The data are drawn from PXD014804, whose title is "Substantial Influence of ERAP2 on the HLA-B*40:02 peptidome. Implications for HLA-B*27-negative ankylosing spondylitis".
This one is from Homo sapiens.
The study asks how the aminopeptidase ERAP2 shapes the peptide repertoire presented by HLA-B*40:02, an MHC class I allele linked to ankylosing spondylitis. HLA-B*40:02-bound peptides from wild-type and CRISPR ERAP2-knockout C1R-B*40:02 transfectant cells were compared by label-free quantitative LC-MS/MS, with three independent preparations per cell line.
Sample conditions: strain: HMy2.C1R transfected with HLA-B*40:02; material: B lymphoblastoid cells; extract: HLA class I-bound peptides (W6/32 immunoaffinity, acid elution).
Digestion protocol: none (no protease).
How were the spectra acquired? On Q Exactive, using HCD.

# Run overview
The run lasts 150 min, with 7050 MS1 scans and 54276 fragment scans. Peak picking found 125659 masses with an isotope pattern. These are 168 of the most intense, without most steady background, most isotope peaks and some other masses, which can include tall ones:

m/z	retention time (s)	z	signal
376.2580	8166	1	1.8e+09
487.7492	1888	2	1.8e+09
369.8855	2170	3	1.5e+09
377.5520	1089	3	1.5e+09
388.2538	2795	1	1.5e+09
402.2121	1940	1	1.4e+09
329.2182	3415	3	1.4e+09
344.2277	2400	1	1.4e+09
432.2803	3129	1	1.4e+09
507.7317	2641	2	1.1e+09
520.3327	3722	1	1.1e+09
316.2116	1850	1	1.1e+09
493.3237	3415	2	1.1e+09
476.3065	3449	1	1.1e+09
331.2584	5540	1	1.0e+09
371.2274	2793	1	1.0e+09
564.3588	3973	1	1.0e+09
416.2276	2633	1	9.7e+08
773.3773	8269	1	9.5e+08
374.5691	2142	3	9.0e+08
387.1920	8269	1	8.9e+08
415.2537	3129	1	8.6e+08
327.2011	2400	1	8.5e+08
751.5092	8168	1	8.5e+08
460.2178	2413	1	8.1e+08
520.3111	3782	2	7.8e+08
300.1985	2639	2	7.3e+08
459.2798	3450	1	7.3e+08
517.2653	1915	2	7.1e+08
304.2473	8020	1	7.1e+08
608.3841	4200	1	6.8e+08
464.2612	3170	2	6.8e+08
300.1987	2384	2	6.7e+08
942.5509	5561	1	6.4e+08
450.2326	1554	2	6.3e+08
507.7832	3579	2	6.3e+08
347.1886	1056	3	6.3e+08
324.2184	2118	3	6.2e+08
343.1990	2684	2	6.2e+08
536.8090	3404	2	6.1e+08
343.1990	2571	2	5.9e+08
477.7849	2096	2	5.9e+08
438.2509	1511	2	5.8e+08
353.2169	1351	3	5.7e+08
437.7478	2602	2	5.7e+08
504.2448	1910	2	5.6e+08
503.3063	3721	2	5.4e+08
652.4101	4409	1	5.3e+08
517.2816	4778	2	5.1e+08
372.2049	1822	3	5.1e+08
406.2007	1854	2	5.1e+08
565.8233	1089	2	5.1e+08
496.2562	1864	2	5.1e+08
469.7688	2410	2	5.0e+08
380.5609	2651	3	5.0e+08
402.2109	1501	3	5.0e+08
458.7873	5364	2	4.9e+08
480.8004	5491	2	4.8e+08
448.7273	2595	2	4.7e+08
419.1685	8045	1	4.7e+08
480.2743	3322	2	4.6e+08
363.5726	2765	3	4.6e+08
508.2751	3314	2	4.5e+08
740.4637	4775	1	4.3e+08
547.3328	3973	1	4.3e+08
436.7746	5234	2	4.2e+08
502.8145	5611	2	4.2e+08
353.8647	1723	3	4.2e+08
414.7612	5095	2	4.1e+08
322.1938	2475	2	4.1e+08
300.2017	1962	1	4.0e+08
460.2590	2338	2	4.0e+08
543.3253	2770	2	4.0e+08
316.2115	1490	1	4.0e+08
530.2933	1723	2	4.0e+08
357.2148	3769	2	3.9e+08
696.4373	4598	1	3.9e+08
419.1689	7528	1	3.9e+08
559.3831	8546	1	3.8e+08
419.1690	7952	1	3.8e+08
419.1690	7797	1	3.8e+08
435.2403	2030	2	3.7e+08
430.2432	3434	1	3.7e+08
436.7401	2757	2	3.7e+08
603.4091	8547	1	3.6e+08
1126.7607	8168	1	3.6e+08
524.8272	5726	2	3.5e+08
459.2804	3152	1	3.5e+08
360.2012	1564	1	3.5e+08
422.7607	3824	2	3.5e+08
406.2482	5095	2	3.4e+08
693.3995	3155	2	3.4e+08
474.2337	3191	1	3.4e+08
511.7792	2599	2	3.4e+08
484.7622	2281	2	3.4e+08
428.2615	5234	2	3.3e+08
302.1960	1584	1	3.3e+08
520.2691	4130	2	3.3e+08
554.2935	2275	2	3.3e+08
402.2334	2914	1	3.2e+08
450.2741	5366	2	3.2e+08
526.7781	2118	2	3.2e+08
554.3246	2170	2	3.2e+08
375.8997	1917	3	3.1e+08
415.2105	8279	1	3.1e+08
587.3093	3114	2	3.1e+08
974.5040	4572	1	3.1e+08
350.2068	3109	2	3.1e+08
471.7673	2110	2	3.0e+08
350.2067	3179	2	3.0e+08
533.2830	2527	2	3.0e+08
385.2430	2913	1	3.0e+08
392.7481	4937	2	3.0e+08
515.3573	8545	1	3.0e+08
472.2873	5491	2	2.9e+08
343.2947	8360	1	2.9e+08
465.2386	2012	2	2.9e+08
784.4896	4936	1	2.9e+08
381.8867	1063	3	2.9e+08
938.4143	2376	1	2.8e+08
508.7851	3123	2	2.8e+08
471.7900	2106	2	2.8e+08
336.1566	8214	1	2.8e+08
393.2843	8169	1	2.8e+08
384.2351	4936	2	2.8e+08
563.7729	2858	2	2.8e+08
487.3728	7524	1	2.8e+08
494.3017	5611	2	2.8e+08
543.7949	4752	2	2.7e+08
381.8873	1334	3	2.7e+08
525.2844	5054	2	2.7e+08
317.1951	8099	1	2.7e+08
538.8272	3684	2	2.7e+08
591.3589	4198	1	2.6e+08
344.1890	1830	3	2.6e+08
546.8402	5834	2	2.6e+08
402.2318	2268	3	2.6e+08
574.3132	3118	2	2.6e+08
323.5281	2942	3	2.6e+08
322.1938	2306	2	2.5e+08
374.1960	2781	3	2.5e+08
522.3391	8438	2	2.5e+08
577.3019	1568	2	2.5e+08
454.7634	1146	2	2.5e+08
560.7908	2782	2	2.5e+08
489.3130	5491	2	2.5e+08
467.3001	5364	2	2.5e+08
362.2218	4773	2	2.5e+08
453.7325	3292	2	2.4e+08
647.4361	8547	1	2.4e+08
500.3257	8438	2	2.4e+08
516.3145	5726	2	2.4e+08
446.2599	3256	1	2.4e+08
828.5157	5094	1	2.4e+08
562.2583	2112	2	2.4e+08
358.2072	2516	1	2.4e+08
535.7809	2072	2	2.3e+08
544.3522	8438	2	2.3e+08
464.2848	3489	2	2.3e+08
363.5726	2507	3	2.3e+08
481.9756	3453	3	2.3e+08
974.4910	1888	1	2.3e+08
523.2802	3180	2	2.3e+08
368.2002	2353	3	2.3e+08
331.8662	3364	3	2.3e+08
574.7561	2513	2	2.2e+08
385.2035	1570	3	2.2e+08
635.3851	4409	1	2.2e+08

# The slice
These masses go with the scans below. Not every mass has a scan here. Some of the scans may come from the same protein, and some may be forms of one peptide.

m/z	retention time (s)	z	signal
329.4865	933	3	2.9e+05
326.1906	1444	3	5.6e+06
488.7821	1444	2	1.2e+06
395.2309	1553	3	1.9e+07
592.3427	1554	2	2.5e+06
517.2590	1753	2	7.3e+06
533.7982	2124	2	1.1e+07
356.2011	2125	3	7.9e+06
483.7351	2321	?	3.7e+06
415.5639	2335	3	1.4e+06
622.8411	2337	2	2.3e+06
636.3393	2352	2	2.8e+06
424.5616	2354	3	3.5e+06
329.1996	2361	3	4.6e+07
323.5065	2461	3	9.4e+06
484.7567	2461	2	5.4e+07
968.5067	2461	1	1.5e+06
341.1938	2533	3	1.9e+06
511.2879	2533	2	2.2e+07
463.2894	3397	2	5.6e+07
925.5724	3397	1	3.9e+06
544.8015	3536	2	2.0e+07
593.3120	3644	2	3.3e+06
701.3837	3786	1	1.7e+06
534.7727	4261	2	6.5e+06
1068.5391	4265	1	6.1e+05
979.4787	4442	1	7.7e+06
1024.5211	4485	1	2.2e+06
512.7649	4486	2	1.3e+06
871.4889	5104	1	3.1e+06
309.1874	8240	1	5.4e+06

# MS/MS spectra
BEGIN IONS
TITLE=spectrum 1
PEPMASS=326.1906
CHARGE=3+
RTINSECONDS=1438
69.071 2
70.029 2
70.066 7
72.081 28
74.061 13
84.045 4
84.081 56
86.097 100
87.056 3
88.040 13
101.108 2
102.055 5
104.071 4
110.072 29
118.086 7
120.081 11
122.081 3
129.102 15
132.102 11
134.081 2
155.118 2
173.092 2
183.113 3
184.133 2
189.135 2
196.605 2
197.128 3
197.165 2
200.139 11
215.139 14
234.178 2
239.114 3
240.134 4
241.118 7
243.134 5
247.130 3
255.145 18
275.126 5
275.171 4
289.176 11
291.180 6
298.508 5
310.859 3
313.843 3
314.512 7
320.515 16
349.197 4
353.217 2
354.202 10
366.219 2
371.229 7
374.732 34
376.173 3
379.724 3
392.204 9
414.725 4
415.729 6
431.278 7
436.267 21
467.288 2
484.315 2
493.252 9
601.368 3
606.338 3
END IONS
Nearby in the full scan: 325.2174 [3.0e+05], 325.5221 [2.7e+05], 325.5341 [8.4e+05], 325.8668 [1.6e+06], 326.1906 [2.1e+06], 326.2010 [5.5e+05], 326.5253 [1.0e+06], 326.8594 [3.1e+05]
Matched peaks: y1 +V 118.086, y2 +H 255.145, y3 +H 392.204, y3²⁺ 196.605, y4 +T 493.252, y4²⁺ 247.130, y5 +L 606.338, b3 +KEL 371.229, b4 +L 484.315, y7-H2O²⁺ 415.729, b2-H2O 240.134, b2-NH3 241.118, b3-H2O 353.217, b3-NH3 354.202, b4-NH3 467.288, a1 101.108, parent-NH3³⁺ 320.515, internal LT-H2O 197.128, internal LT 215.139, internal TH 239.114, internal EL 243.134, internal HH 275.126, internal THH 376.173, Imm-V 72.081, Imm-T 74.061, Imm-E-H2O 84.045, Imm-K-NH3 84.081, Imm-L/I 86.097, Imm-E 102.055, Imm-H 110.072
ID: KELLTHHV - 99%
Protein: General transcription factor IIH subunit 2 (GTF2H2, Q13888)

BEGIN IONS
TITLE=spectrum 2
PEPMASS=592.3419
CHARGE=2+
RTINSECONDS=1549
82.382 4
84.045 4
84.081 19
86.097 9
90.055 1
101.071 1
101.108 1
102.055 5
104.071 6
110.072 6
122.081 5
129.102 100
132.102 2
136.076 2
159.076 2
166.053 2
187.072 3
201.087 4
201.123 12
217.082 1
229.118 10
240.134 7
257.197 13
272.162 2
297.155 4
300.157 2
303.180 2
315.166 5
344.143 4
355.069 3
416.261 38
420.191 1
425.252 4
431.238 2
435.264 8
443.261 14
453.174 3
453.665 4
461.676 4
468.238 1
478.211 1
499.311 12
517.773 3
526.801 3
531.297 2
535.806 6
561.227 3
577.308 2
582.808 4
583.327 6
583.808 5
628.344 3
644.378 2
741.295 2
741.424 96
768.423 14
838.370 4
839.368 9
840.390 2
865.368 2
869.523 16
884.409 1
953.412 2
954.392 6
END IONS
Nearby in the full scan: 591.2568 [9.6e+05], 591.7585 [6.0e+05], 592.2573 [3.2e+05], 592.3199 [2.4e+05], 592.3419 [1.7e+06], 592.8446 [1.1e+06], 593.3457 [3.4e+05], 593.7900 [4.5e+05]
Matched peaks: y1 +L 132.102, y3 +QR 416.261, y5 +ID 644.378, y6 +P 741.424, y7 +K 869.523, y7²⁺ 435.264, y8²⁺ +K 499.311, b2 +GE 187.072, b3 +K 315.166, b4 +K 443.261, b7 +PID 768.423, b9²⁺ +QR 526.801, b3-H2O 297.155, b4-H2O 425.252, a2 159.076, internal ID-CO 201.123, internal ID 229.118, internal KK 257.197, Imm-E-H2O 84.045, Imm-K-NH3 84.081, Imm-L/I 86.097, Imm-Q 101.071, Imm-K 101.108, Imm-E 102.055
ID: GEKKPIDQRL - 99%
Protein: 26S proteasome non-ATPase regulatory subunit 1 (PSMD1, Q99460)

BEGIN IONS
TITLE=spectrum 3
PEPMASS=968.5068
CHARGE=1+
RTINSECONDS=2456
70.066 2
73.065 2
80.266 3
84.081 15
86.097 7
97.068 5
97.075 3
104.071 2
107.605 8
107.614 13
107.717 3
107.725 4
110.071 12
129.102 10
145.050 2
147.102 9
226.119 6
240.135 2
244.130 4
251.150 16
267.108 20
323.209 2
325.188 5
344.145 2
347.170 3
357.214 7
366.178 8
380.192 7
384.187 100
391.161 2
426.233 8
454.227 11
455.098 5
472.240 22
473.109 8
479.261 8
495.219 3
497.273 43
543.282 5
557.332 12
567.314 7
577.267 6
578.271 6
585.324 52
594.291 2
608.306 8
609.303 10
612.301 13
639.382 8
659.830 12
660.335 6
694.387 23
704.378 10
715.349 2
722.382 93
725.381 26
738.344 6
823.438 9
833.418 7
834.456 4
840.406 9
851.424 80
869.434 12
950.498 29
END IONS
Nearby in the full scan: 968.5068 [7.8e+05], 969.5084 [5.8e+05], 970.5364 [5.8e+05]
Matched peaks: y3 +HEV 384.187, y4 +I 497.273, y5 +D 612.301, y6 +I 725.381, y7 +D 840.406, b2 +KD 244.130, b3 +I 357.214, b4 +D 472.240, b5 +I 585.324, b6 +H 722.382, b7 +E 851.424, y3-H2O 366.178, y4-H2O 479.261, y5-H2O 594.291, b4-H2O 454.227, b5-H2O 567.314, b6-H2O 704.378, b7-H2O 833.418, a5 557.332, a6 694.387, parent-H2O 950.498, internal IH 251.150, internal HE 267.108, internal DID 344.145, internal IHE 380.192, internal DIHE 495.219, Imm-K-NH3 84.081, Imm-L/I 86.097, Imm-H 110.071
ID: KDIDIHEV - 99%
Protein: Heterogeneous nuclear ribonucleoprotein U (HNRNPU, Q00839)

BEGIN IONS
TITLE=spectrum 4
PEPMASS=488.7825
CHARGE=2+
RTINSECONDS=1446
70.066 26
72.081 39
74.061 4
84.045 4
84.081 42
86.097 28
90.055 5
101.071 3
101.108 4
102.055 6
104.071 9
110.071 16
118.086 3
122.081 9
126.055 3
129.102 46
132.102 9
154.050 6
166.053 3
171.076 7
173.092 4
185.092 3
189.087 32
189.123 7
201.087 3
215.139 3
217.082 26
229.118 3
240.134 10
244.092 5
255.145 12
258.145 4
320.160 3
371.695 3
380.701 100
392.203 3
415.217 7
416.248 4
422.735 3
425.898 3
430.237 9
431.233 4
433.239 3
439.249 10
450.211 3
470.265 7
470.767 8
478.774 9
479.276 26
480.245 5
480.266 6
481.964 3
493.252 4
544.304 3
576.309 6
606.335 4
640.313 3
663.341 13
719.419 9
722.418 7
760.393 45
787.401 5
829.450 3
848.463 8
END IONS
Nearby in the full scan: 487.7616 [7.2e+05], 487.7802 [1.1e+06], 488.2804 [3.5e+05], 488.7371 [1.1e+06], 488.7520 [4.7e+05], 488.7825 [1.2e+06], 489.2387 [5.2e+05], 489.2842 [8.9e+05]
The same neutral mass as scan 1, at another charge and at about the same time. Shared peaks include scan 1's y1, y2, y3, y4 and y5.
Matched peaks: y1 +V 118.086, y2 +H 255.145, y3 +H 392.203, y4 +T 493.252, y5 +L 606.335, y6 +L 719.419, y7 +E 848.463, b2 +KE 258.145, b6 722.418, b2-H2O 240.134, a1 101.108, parent-NH3²⁺ 480.266, Imm-V 72.081, Imm-T 74.061, Imm-E-H2O 84.045, Imm-K-NH3 84.081, Imm-L/I 86.097, Imm-E 102.055, Imm-H 110.071
ID: KELLTHHV - 99%
Protein: General transcription factor IIH subunit 2 (GTF2H2, Q13888)

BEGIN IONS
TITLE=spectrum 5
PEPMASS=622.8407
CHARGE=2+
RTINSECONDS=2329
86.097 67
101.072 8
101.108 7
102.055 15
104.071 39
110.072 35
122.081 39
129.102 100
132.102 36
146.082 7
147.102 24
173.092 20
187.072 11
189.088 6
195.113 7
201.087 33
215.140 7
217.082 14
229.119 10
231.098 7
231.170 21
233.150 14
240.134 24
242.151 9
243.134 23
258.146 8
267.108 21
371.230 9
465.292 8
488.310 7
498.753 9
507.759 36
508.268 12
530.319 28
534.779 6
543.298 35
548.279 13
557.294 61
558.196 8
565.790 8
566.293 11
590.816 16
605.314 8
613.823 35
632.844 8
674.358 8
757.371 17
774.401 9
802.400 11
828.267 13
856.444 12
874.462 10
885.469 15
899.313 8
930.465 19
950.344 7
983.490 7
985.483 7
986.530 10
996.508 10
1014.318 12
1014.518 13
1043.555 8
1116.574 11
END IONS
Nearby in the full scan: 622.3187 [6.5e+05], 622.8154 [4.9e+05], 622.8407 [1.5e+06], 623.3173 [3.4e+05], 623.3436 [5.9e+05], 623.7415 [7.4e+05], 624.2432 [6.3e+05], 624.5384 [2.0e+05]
Matched peaks: y1 +L 132.102, y2 +V 231.170, y4 +KE 488.310, y7 +EQE 874.462, y9 +EL 1116.574, b2 +KE 258.146, b3 +L 371.230, b6 +EQE 757.371, b7 +K 885.469, b8 +E 1014.518, b8²⁺ 507.759, b9²⁺ +V 557.294, y7-H2O 856.444, b2-H2O 240.134, b8-H2O 996.508, b8-H2O²⁺ 498.753, a1 101.108, Imm-L/I 86.097, Imm-Q 101.072, Imm-E 102.055
ID: KELEQEKEVL - 99%
Protein: Suppressor APC domain-containing protein 2 (SAPCD2, Q86UD0)

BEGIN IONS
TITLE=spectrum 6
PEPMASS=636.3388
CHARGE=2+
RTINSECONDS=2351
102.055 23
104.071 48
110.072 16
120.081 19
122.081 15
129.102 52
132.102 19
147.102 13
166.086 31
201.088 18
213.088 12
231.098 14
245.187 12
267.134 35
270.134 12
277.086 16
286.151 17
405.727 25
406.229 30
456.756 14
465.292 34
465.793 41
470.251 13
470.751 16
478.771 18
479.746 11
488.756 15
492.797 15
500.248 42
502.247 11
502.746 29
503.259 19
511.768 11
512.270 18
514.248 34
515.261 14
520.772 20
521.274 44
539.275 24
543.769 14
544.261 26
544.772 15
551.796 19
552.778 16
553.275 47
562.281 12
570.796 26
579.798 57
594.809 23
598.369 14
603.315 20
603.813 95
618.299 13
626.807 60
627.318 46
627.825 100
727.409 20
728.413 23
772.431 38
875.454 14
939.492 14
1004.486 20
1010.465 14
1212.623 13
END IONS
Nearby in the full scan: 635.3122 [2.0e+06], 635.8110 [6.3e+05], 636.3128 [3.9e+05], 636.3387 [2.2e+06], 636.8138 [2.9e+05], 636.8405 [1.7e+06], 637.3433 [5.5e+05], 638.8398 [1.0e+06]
Matched peaks: y1 +L 132.102, y2 +L 245.187, y6 772.431, b2 +RE 286.151, b4 +VD 500.248, b8²⁺ 514.248, b9²⁺ +L 570.796, b8-NH3 1010.465, b9-NH3²⁺ 562.281, parent-NH3²⁺ 627.825, Imm-E 102.055
ID: REVDRNQELL - 90%
Protein: Mitotic spindle assembly checkpoint protein MAD1 (MAD1L1, Q9Y6D9)

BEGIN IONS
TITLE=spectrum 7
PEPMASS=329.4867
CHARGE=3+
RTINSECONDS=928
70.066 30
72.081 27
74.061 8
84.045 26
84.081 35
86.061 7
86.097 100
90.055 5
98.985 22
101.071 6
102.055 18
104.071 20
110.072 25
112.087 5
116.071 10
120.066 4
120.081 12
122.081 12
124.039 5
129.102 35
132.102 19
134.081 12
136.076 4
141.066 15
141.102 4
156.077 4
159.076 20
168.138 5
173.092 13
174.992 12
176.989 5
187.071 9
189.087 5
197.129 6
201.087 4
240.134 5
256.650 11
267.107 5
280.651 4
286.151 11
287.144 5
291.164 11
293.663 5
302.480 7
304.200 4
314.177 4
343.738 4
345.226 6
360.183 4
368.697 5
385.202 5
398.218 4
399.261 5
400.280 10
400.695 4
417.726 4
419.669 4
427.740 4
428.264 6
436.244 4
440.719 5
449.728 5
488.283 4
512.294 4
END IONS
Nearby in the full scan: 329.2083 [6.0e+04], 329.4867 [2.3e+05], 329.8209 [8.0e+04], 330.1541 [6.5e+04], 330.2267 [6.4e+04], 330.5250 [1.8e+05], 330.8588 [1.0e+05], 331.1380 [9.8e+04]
Matched peaks: y1 +L 132.102, y3 +RG 345.226, y7²⁺ 400.695, b2 +GE 187.071, y4-CH4SO 428.264, y7-CH4SO²⁺ 368.697, b8-NH3²⁺ 419.669, a2 159.076, Imm-E-H2O 84.045, Imm-L/I 86.097, Imm-E 102.055, Imm-H 110.072, Imm-R-NH3 112.087
ID: GEHNGM[+15.9949]RGL - 35%
Protein: Rho GTPase-activating protein 4 (ARHGAP4, P98171), if the peptide is right

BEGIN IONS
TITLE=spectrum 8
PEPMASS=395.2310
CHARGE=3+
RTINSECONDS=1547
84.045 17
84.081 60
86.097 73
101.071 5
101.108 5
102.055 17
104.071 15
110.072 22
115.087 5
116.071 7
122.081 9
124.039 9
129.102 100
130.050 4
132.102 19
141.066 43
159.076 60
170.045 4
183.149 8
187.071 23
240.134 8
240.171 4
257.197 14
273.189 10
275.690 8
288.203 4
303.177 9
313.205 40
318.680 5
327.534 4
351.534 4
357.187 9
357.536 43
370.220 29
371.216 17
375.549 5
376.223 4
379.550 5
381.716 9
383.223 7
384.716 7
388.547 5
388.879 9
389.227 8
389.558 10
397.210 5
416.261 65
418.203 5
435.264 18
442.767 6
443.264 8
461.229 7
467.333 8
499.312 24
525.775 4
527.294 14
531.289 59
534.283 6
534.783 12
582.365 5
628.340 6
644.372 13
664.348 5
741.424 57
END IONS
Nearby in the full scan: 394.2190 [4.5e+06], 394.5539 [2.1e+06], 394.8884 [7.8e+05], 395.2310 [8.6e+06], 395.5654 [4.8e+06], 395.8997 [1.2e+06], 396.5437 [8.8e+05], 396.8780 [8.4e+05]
Same neutral mass as scan 2, at another charge and at about the same time. Recurring here: scan 2's b2, b4, y1, y3, y5, y6, y7²⁺ and y8²⁺.
Matched peaks: y1 +L 132.102, y2 +R 288.203, y3 +Q 416.261, y4 +D 531.289, y5 +I 644.372, y6 +P 741.424, y6²⁺ 371.216, y7²⁺ +K 435.264, y8²⁺ +K 499.312, y9³⁺ +E 376.223, b2 +GE 187.071, b4 +KK 443.264, b7²⁺ +PID 384.716, a2 159.076, parent-H2O³⁺ 389.227, parent-NH3³⁺ 389.558, internal KK 257.197, internal KKPI 467.333, Imm-E-H2O 84.045, Imm-K-NH3 84.081, Imm-L/I 86.097, Imm-Q 101.071, Imm-K 101.108, Imm-E 102.055
ID: GEKKPIDQRL - 99%
Protein: 26S proteasome non-ATPase regulatory subunit 1 (PSMD1, Q99460)

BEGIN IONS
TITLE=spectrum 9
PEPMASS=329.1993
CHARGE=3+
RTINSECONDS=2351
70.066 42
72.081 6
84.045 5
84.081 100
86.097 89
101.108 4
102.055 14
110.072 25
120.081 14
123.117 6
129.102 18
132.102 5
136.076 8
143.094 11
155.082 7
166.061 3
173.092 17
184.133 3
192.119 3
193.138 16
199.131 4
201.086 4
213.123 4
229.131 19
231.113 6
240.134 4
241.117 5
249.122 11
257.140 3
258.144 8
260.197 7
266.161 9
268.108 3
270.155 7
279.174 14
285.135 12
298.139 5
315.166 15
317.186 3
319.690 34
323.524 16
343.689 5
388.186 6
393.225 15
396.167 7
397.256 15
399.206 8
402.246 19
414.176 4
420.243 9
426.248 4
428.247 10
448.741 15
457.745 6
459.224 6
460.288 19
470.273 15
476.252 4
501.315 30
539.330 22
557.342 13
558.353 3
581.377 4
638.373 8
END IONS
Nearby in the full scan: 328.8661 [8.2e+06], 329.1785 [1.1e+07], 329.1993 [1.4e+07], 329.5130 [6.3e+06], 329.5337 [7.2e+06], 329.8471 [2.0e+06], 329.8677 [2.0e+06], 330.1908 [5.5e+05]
Matched peaks: y1 +L 132.102, y2 +K 260.197, y3 +H 397.256, y3²⁺ 199.131, y5 +AL 581.377, b2 +KE 258.144, b4 +FA 476.252, y7-H2O²⁺ 420.243, b2-H2O 240.134, b2-NH3 241.117, b3-NH3 388.186, b4-NH3 459.224, a1 101.108, parent-NH3³⁺ 323.524, Imm-E-H2O 84.045, Imm-K-NH3 84.081, Imm-L/I 86.097, Imm-E 102.055, Imm-H 110.072, Imm-F 120.081
ID: KEFALHKL - 99%
Protein: 26S proteasome non-ATPase regulatory subunit 1 (PSMD1, Q99460)

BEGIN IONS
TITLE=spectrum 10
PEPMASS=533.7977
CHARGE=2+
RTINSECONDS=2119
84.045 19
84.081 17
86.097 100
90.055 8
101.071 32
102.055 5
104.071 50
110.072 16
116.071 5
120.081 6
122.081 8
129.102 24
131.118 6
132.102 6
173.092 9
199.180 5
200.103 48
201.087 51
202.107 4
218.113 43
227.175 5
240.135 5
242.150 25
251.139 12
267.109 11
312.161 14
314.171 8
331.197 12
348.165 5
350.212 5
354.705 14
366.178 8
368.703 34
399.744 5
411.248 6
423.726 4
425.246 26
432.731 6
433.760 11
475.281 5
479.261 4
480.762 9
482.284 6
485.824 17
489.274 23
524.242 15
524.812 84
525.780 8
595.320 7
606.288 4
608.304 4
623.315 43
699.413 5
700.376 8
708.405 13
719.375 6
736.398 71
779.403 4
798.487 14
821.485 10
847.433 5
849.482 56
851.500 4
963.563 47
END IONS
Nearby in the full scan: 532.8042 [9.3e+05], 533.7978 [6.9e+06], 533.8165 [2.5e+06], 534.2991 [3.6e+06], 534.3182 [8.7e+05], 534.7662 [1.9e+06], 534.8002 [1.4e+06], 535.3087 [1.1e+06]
Matched peaks: y1 +A 90.055, y2 +Q 218.113, y3 +I 331.197, b4 524.242, b5 +V 623.315, b5²⁺ 312.161, b6 +I 736.398, b6²⁺ 368.703, b7 +I 849.482, b7²⁺ 425.246, b8²⁺ +Q 489.274, y2-H2O 200.103, y2-NH3 201.087, y3-NH3 314.171, b2-H2O 240.135, b5-NH3 606.288, b6-NH3 719.375, b8-NH3²⁺ 480.762, a5 595.320, a6 708.405, a7 821.485, internal II-CO 199.180, internal II 227.175, internal IQ 242.150, internal EH 267.109, internal EHV-H2O 348.165, internal EHV 366.178, internal EHVI 479.261, Imm-E-H2O 84.045, Imm-K-NH3 84.081, Imm-L/I 86.097, Imm-Q 101.071, Imm-E 102.055, Imm-H 110.072
ID: KEEHVIIQA - 99%
Protein: HLA class II histocompatibility antigen, DR alpha chain (HLA-DRA, P01903)

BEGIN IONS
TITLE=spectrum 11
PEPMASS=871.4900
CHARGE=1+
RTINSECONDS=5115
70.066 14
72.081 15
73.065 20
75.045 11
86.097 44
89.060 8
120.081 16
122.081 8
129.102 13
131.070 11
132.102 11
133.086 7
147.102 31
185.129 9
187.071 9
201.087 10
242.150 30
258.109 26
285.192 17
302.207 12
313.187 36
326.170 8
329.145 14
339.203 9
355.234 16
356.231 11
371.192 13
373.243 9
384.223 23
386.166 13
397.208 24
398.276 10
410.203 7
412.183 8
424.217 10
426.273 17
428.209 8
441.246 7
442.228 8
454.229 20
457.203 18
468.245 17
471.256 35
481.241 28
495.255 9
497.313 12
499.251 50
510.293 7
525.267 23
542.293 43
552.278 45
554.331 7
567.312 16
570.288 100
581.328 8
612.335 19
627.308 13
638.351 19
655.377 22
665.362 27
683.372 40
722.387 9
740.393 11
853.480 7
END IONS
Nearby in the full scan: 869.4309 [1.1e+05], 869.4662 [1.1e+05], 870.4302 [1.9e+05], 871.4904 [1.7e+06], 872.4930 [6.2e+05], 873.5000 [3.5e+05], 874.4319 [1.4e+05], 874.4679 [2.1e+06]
Matched peaks: y1 +L 132.102, y3 +LG 302.207, y4 +A 373.243, b2 +GE 187.071, b3 +A 258.109, b4 +A 329.145, b5 +G 386.166, b6 +L 499.251, b7 +A 570.288, b8 +L 683.372, b9 +G 740.393, y4-H2O 355.234, b6-H2O 481.241, b7-H2O 552.278, b8-H2O 665.362, b9-H2O 722.387, a6 471.256, a7 542.293, a8 655.377, parent-H2O 853.480, internal AGL 242.150, internal AAGL 313.187, Imm-L/I 86.097
ID: GEAAGLALGL - 98%
Protein: 26S proteasome non-ATPase regulatory subunit 1 (PSMD1, Q99460)

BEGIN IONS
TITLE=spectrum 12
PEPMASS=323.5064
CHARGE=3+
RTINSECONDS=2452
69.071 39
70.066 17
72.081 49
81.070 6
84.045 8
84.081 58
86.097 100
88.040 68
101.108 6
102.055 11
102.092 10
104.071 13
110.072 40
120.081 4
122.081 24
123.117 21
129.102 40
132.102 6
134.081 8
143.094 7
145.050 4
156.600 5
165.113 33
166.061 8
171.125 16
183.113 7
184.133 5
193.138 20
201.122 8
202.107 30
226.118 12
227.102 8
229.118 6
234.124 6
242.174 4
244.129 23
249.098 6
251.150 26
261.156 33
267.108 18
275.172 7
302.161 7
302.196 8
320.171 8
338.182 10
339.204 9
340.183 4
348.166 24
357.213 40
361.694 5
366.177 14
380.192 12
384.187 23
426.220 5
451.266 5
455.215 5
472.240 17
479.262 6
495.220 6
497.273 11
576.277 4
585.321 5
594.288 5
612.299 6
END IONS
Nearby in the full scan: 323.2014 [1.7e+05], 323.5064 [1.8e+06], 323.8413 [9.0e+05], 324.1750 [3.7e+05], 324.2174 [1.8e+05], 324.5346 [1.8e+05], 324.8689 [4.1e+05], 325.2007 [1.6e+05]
Same neutral mass as scan 3, in a different charge state and at about the same time. Shared peaks include that scan's b2, b3, b4, b5, y3, y4 and y5.
Matched peaks: y3 +HEV 384.187, y4 +I 497.273, y5 +D 612.299, b2 +KD 244.129, b3 +I 357.213, b4 +D 472.240, b5 +I 585.321, b6²⁺ +H 361.694, b7²⁺ +E 426.220, y2-H2O 229.118, y3-H2O 366.177, y4-H2O 479.262, y5-H2O 594.288, b2-H2O 226.118, b2-NH3 227.102, b3-H2O 339.204, b3-NH3 340.183, b4-NH3 455.215, a1 101.108, internal IHE 380.192, internal DIHE 495.220, Imm-V 72.081, Imm-E-H2O 84.045, Imm-K-NH3 84.081, Imm-L/I 86.097, Imm-D 88.040, Imm-E 102.055, Imm-H 110.072
ID: KDIDIHEV - 99%
Protein: Heterogeneous nuclear ribonucleoprotein U (HNRNPU, Q00839)

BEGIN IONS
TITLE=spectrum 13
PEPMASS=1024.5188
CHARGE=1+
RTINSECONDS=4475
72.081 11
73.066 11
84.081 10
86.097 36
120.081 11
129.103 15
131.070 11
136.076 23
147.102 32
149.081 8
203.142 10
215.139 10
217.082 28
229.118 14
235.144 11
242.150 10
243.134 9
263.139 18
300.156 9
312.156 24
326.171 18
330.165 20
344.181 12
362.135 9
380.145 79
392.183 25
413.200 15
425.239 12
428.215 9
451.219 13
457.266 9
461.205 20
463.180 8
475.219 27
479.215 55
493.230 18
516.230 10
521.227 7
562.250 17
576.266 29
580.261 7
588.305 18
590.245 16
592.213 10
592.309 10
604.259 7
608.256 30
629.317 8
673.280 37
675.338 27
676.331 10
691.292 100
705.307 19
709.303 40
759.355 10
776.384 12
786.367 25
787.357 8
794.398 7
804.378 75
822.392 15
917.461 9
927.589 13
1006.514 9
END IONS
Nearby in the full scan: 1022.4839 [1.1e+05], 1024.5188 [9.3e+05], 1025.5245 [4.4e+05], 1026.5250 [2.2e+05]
Matched peaks: y2 +IA 203.142, b2 +SE 217.082, b3 +Y 380.145, b4 +V 479.215, b5 +E 608.256, b6 +T 709.303, b7 +I 822.392, b4-H2O 461.205, b5-H2O 590.245, b6-H2O 691.292, b7-H2O 804.378, b8-H2O 917.461, a4 451.219, a5 580.261, a7 794.398, parent-H2O 1006.514, internal TI 215.139, internal VE 229.118, internal YV-CO 235.144, internal YV 263.139, internal VET-H2O 312.156, internal ETI-H2O 326.171, internal VET 330.165, internal ETI 344.181, internal EYV 392.183, internal ETII 457.266, internal YVET 493.230, internal EYVE 521.227, Imm-V 72.081, Imm-L/I 86.097, Imm-Y 136.076
ID: SEYVETIIA - 99%
Protein: 26S proteasome non-ATPase regulatory subunit 1 (PSMD1, Q99460)

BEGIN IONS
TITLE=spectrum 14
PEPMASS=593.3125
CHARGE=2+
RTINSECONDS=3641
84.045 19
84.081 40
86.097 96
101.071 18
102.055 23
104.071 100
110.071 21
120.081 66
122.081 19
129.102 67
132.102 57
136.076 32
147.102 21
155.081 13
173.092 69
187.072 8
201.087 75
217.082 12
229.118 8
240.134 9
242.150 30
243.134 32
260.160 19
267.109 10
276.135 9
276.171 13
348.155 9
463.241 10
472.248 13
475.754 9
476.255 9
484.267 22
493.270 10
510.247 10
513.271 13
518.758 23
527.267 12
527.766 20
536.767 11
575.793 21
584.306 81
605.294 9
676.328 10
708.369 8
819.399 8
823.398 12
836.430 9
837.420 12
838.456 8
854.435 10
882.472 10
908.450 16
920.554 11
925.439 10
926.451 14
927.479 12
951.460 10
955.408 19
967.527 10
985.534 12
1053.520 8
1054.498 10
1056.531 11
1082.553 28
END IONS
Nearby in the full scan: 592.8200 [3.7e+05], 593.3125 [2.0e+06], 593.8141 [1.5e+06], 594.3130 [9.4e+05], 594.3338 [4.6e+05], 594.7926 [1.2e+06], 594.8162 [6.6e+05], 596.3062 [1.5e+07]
Matched peaks: nothing assigned
ID: unknown

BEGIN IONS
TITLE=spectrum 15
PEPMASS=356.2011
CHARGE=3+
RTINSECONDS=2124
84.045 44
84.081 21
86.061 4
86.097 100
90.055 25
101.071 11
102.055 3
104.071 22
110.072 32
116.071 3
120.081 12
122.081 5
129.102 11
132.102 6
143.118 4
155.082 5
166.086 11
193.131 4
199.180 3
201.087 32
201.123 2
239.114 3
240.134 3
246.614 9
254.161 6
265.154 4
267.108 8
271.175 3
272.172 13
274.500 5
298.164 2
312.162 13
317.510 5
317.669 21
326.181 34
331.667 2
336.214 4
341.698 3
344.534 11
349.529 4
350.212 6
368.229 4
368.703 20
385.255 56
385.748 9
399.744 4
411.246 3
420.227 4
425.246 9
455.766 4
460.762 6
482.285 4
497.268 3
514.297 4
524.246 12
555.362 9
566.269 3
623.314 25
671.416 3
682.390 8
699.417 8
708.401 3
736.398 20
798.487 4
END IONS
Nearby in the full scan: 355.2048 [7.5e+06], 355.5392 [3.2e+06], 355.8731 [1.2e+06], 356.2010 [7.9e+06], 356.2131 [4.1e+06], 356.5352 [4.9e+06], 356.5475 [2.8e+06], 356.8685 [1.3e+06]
The same neutral mass as scan 10, in a different charge state and at about the same time. The peaks in common include scan 10's b4, b5, b5²⁺, b6, b6²⁺, b7²⁺ and y1.
Matched peaks: y1 +A 90.055, b4 524.246, b5 +V 623.314, b5²⁺ 312.162, b6 +I 736.398, b6²⁺ 368.703, b7²⁺ +I 425.246, y2-NH3 201.087, b2-H2O 240.134, a6 708.401, Imm-E-H2O 84.045, Imm-K-NH3 84.081, Imm-L/I 86.097, Imm-Q 101.071, Imm-E 102.055, Imm-H 110.072
ID: KEEHVIIQA - 99%
Protein: HLA class II histocompatibility antigen, DR alpha chain (HLA-DRA, P01903)

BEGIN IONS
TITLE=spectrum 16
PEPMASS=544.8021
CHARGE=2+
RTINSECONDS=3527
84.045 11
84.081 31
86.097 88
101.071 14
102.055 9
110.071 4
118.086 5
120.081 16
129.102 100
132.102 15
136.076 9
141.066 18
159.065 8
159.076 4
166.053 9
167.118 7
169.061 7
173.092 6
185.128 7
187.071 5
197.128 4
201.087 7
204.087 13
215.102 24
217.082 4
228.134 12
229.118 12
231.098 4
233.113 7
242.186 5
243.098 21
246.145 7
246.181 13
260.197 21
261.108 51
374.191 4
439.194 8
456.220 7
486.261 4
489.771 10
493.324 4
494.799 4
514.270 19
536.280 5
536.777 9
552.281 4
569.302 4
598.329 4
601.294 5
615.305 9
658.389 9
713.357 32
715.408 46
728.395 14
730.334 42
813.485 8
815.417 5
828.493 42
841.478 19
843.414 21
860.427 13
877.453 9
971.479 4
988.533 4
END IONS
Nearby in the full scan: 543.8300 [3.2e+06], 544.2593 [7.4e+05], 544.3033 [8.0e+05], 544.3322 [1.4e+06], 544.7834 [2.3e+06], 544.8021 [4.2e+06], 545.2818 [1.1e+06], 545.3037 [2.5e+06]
Matched peaks: nothing assigned
ID: not identified

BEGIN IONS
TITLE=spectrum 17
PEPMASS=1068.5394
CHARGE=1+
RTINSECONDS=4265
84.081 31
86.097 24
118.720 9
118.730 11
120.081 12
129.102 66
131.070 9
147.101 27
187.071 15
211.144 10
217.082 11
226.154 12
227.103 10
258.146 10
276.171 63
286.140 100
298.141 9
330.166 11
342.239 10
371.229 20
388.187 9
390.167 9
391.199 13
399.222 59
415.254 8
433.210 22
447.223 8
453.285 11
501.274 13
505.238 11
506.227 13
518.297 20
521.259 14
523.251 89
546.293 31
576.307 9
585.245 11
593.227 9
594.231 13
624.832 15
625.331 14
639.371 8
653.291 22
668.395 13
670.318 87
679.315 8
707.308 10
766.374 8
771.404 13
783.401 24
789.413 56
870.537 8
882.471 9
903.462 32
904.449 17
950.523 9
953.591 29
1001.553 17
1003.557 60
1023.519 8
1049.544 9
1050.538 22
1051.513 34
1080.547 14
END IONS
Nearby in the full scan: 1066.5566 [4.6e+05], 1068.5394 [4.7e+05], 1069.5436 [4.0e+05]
Matched peaks: y4 523.251, y5 +F 670.318, y6 +I 783.401, y7 +V 882.471, b2 +GE 187.071, b3 +V 286.140, b4 +I 399.222, b5 +F 546.293, b7 +KD 789.413, b8 +N 903.462, y4-H2O 505.238, y4-NH3 506.227, y5-NH3 653.291, y6-NH3 766.374, b7-H2O 771.404, a3 258.146, a4 371.229, a5 518.297, parent-NH3 1051.513, internal FK 276.171, internal FKD 391.199, Imm-K-NH3 84.081, Imm-L/I 86.097, Imm-F 120.081
ID: GEVIFKDNF - 99%
Protein: BBSome complex member BBS2 (BBS2, Q9BXC9)

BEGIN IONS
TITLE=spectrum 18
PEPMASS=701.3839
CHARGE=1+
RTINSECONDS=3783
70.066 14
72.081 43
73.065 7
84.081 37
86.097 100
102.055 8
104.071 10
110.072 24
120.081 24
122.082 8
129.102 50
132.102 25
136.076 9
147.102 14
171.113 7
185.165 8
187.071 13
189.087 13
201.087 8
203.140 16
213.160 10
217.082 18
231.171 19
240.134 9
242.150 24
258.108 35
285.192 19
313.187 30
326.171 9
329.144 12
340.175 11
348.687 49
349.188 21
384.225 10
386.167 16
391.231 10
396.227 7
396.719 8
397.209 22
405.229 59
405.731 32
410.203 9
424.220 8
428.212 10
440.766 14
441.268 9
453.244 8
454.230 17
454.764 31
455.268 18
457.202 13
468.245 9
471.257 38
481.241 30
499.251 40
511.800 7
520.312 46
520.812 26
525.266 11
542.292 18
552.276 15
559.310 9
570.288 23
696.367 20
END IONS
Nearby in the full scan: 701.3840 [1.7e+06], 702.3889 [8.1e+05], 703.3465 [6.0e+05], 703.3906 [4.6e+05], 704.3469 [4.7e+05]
Relative to scan 11, the neutral mass is about 170.11 Da lighter. Recurring here: that scan's b2, b3, b4, b5, b6, b7 and y1. Shifted by that mass: scan 11's y4 to 203.140 (y2 here).
Matched peaks: y1 +L 132.102, y2 +A 203.140, b2 +GE 187.071, b3 +A 258.108, b4 +A 329.144, b5 +G 386.167, b6 +L 499.251, b7 +A 570.288, b6-H2O 481.241, b7-H2O 552.276, a6 471.257, a7 542.292, internal AGL 242.150, internal AAGL 313.187, Imm-L/I 86.097, Imm-E 102.055
ID: GEAAGLAL - 98%
Protein: 26S proteasome non-ATPase regulatory subunit 1 (PSMD1, Q99460)

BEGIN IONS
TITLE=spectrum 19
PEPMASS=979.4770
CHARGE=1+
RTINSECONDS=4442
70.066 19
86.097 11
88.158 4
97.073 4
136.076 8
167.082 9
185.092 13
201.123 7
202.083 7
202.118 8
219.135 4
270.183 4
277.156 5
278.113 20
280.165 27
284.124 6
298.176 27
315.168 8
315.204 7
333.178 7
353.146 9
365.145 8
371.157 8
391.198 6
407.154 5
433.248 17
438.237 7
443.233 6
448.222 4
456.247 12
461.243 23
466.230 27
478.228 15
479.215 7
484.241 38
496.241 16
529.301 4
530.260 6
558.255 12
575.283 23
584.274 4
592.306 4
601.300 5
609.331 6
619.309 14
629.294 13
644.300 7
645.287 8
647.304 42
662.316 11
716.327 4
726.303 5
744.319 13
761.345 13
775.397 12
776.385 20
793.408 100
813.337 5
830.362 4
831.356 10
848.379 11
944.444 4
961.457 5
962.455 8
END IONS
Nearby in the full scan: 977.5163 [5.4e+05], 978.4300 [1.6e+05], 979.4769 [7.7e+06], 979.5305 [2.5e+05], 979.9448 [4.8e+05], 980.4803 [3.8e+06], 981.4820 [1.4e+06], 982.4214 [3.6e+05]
Matched peaks: y2 +SL 219.135, y3 +N 333.178, y4 +Y 496.241, y5 +L 609.331, y7 +PS 793.408, b3 +GEP 284.124, b4 +S 371.157, b5 +L 484.241, b6 +Y 647.304, b7 +N 761.345, b8 +S 848.379, y2-H2O 201.123, y3-H2O 315.168, y4-H2O 478.228, y4-NH3 479.215, y7-H2O 775.397, y7-NH3 776.385, b4-H2O 353.146, b5-H2O 466.230, b6-H2O 629.294, b7-NH3 744.319, b8-H2O 830.362, b8-NH3 831.356, a5 456.247, a6 619.309, parent-H2O 961.457, parent-NH3 962.455, internal PS-H2O 167.082, internal PS 185.092, internal NS 202.083, internal LY 277.156, internal YN 278.113, internal PSL-H2O 280.165, internal PSL 298.176, internal YNS 365.145, internal LYN 391.198, internal PSLY 461.243, internal PSLYN 575.283, internal PSLYNS 662.316, Imm-P 70.066, Imm-L/I 86.097, Imm-Y 136.076
ID: GEPSLYNSL - 99%
Protein: General transcription factor IIH subunit 2 (GTF2H2, Q13888) (or a close relative)

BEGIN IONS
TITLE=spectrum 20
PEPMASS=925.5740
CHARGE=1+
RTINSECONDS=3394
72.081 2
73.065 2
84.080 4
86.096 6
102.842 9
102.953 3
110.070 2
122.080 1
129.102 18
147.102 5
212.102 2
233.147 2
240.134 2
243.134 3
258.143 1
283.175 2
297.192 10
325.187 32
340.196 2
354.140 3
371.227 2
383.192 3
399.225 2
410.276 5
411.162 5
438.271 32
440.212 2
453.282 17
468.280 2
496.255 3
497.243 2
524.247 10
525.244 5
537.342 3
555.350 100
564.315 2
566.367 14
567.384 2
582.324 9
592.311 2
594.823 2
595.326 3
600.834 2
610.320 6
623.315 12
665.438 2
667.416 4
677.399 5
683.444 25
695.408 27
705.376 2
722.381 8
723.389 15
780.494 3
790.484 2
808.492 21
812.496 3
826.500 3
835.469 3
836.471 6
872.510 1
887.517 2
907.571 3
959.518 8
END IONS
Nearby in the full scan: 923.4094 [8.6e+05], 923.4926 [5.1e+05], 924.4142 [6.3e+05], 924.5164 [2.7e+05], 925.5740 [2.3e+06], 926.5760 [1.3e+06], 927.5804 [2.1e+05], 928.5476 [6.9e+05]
Matched peaks: y6 555.350, y7 +K 683.444, y8 +E 812.496, b2 +IE 243.134, b3 +K 371.227, b4 +P 468.280, b6 +GG 582.324, b7 +I 695.408, b8 +I 808.492, b6-H2O 564.315, b7-H2O 677.399, b8-H2O 790.484, a7 667.416, a8 780.494, internal PGG 212.102, internal EK-H2O 240.134, internal EK 258.143, internal KPG 283.175, internal PGGI 325.187, internal KPGG 340.196, internal PGGII 438.271, Imm-V 72.081, Imm-K-NH3 84.080, Imm-L/I 86.096
ID: IEKPGGIIV - 99%
Protein: Cytokine receptor-like factor 3 (CRLF3, Q8IUI8)
Likely interfering peptide: SEHGLVVIA, 1+, precursor 924.52. Ions: b3 354.140, b4 411.162, b5 524.247, b6 623.315, b7 722.381, b8 835.469

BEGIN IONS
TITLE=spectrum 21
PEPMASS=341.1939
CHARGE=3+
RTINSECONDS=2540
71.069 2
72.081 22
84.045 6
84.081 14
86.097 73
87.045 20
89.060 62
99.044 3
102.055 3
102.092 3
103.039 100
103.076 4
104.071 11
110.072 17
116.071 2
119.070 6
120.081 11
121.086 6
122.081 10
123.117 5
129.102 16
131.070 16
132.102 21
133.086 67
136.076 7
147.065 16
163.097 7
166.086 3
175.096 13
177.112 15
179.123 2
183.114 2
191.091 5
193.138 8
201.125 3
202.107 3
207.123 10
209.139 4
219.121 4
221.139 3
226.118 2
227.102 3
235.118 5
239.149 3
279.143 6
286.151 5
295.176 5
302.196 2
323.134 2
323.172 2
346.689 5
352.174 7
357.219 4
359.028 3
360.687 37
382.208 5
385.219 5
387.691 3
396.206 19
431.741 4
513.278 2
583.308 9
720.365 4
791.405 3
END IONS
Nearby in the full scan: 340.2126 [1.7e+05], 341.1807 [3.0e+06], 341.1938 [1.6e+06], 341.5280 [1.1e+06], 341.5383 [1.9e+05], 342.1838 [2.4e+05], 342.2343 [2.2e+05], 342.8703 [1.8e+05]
Matched peaks: y1 +L 132.102, b5 583.308, b6 +H 720.365, b6²⁺ 360.687, b7 +A 791.405, b7²⁺ 396.206, b2-H2O 226.118, b2-NH3 227.102, b4-NH3²⁺ 219.121, b6-NH3²⁺ 352.174, b7-NH3²⁺ 387.691, Imm-V 72.081, Imm-E-H2O 84.045, Imm-K-NH3 84.081, Imm-L/I 86.097, Imm-E 102.055, Imm-H 110.072
ID: KDLPEHAVL - 98%
Protein: Heterogeneous nuclear ribonucleoprotein U (HNRNPU, Q00839)

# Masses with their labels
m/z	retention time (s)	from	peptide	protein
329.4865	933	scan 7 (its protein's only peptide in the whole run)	GEHNGM[+15.9949]RGL (only a guess)	ARHGAP4, if the peptide is right (rests on one peptide)
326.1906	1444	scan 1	KELLTHHV	GTF2H2
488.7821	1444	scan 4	KELLTHHV	GTF2H2
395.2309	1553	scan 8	GEKKPIDQRL	PSMD1
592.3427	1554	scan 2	GEKKPIDQRL	PSMD1
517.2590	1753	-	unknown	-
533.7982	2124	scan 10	KEEHVIIQA	HLA-DRA
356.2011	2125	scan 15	KEEHVIIQA	HLA-DRA
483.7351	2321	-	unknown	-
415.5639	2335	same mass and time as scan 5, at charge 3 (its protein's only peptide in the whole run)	KELEQEKEVL	SAPCD2 (rests on one peptide)
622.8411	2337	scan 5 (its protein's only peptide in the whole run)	KELEQEKEVL	SAPCD2 (rests on one peptide)
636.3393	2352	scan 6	REVDRNQELL	MAD1L1
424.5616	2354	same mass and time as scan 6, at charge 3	REVDRNQELL	MAD1L1
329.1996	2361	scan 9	KEFALHKL	PSMD1
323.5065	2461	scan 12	KDIDIHEV	HNRNPU
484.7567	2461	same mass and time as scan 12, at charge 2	KDIDIHEV	HNRNPU
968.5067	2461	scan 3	KDIDIHEV	HNRNPU
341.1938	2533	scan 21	KDLPEHAVL	HNRNPU
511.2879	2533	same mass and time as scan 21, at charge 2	KDLPEHAVL	HNRNPU
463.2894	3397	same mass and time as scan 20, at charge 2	IEKPGGIIV	CRLF3
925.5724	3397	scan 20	IEKPGGIIV	CRLF3
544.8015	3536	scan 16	unknown	-
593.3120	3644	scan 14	unknown	-
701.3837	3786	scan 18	GEAAGLAL	PSMD1
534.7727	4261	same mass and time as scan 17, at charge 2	GEVIFKDNF	BBS2
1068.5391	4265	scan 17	GEVIFKDNF	BBS2
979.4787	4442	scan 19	GEPSLYNSL	GTF2H2 (or a close relative)
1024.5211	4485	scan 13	SEYVETIIA	PSMD1
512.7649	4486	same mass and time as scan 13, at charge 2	SEYVETIIA	PSMD1
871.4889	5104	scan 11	GEAAGLALGL	PSMD1
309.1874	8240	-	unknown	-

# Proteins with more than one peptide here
- Scans 1, 4 and 19: 2 peptides of General transcription factor IIH subunit 2 (GTF2H2, Q13888). These scans cover residues 141-149 and 229-236 of its 395 residues. 1 of the peptides could also come from a close relative.
- Scans 2, 8, 9, 11, 13 and 18: 5 peptides of 26S proteasome non-ATPase regulatory subunit 1 (PSMD1, Q99460). These scans cover residues 20-27, 94-102, 121-130 and 509-518 of its 953 residues.
- Scans 3, 12 and 21: 2 peptides of Heterogeneous nuclear ribonucleoprotein U (HNRNPU, Q00839). These scans cover residues 352-359 and 626-634 of its 825 residues.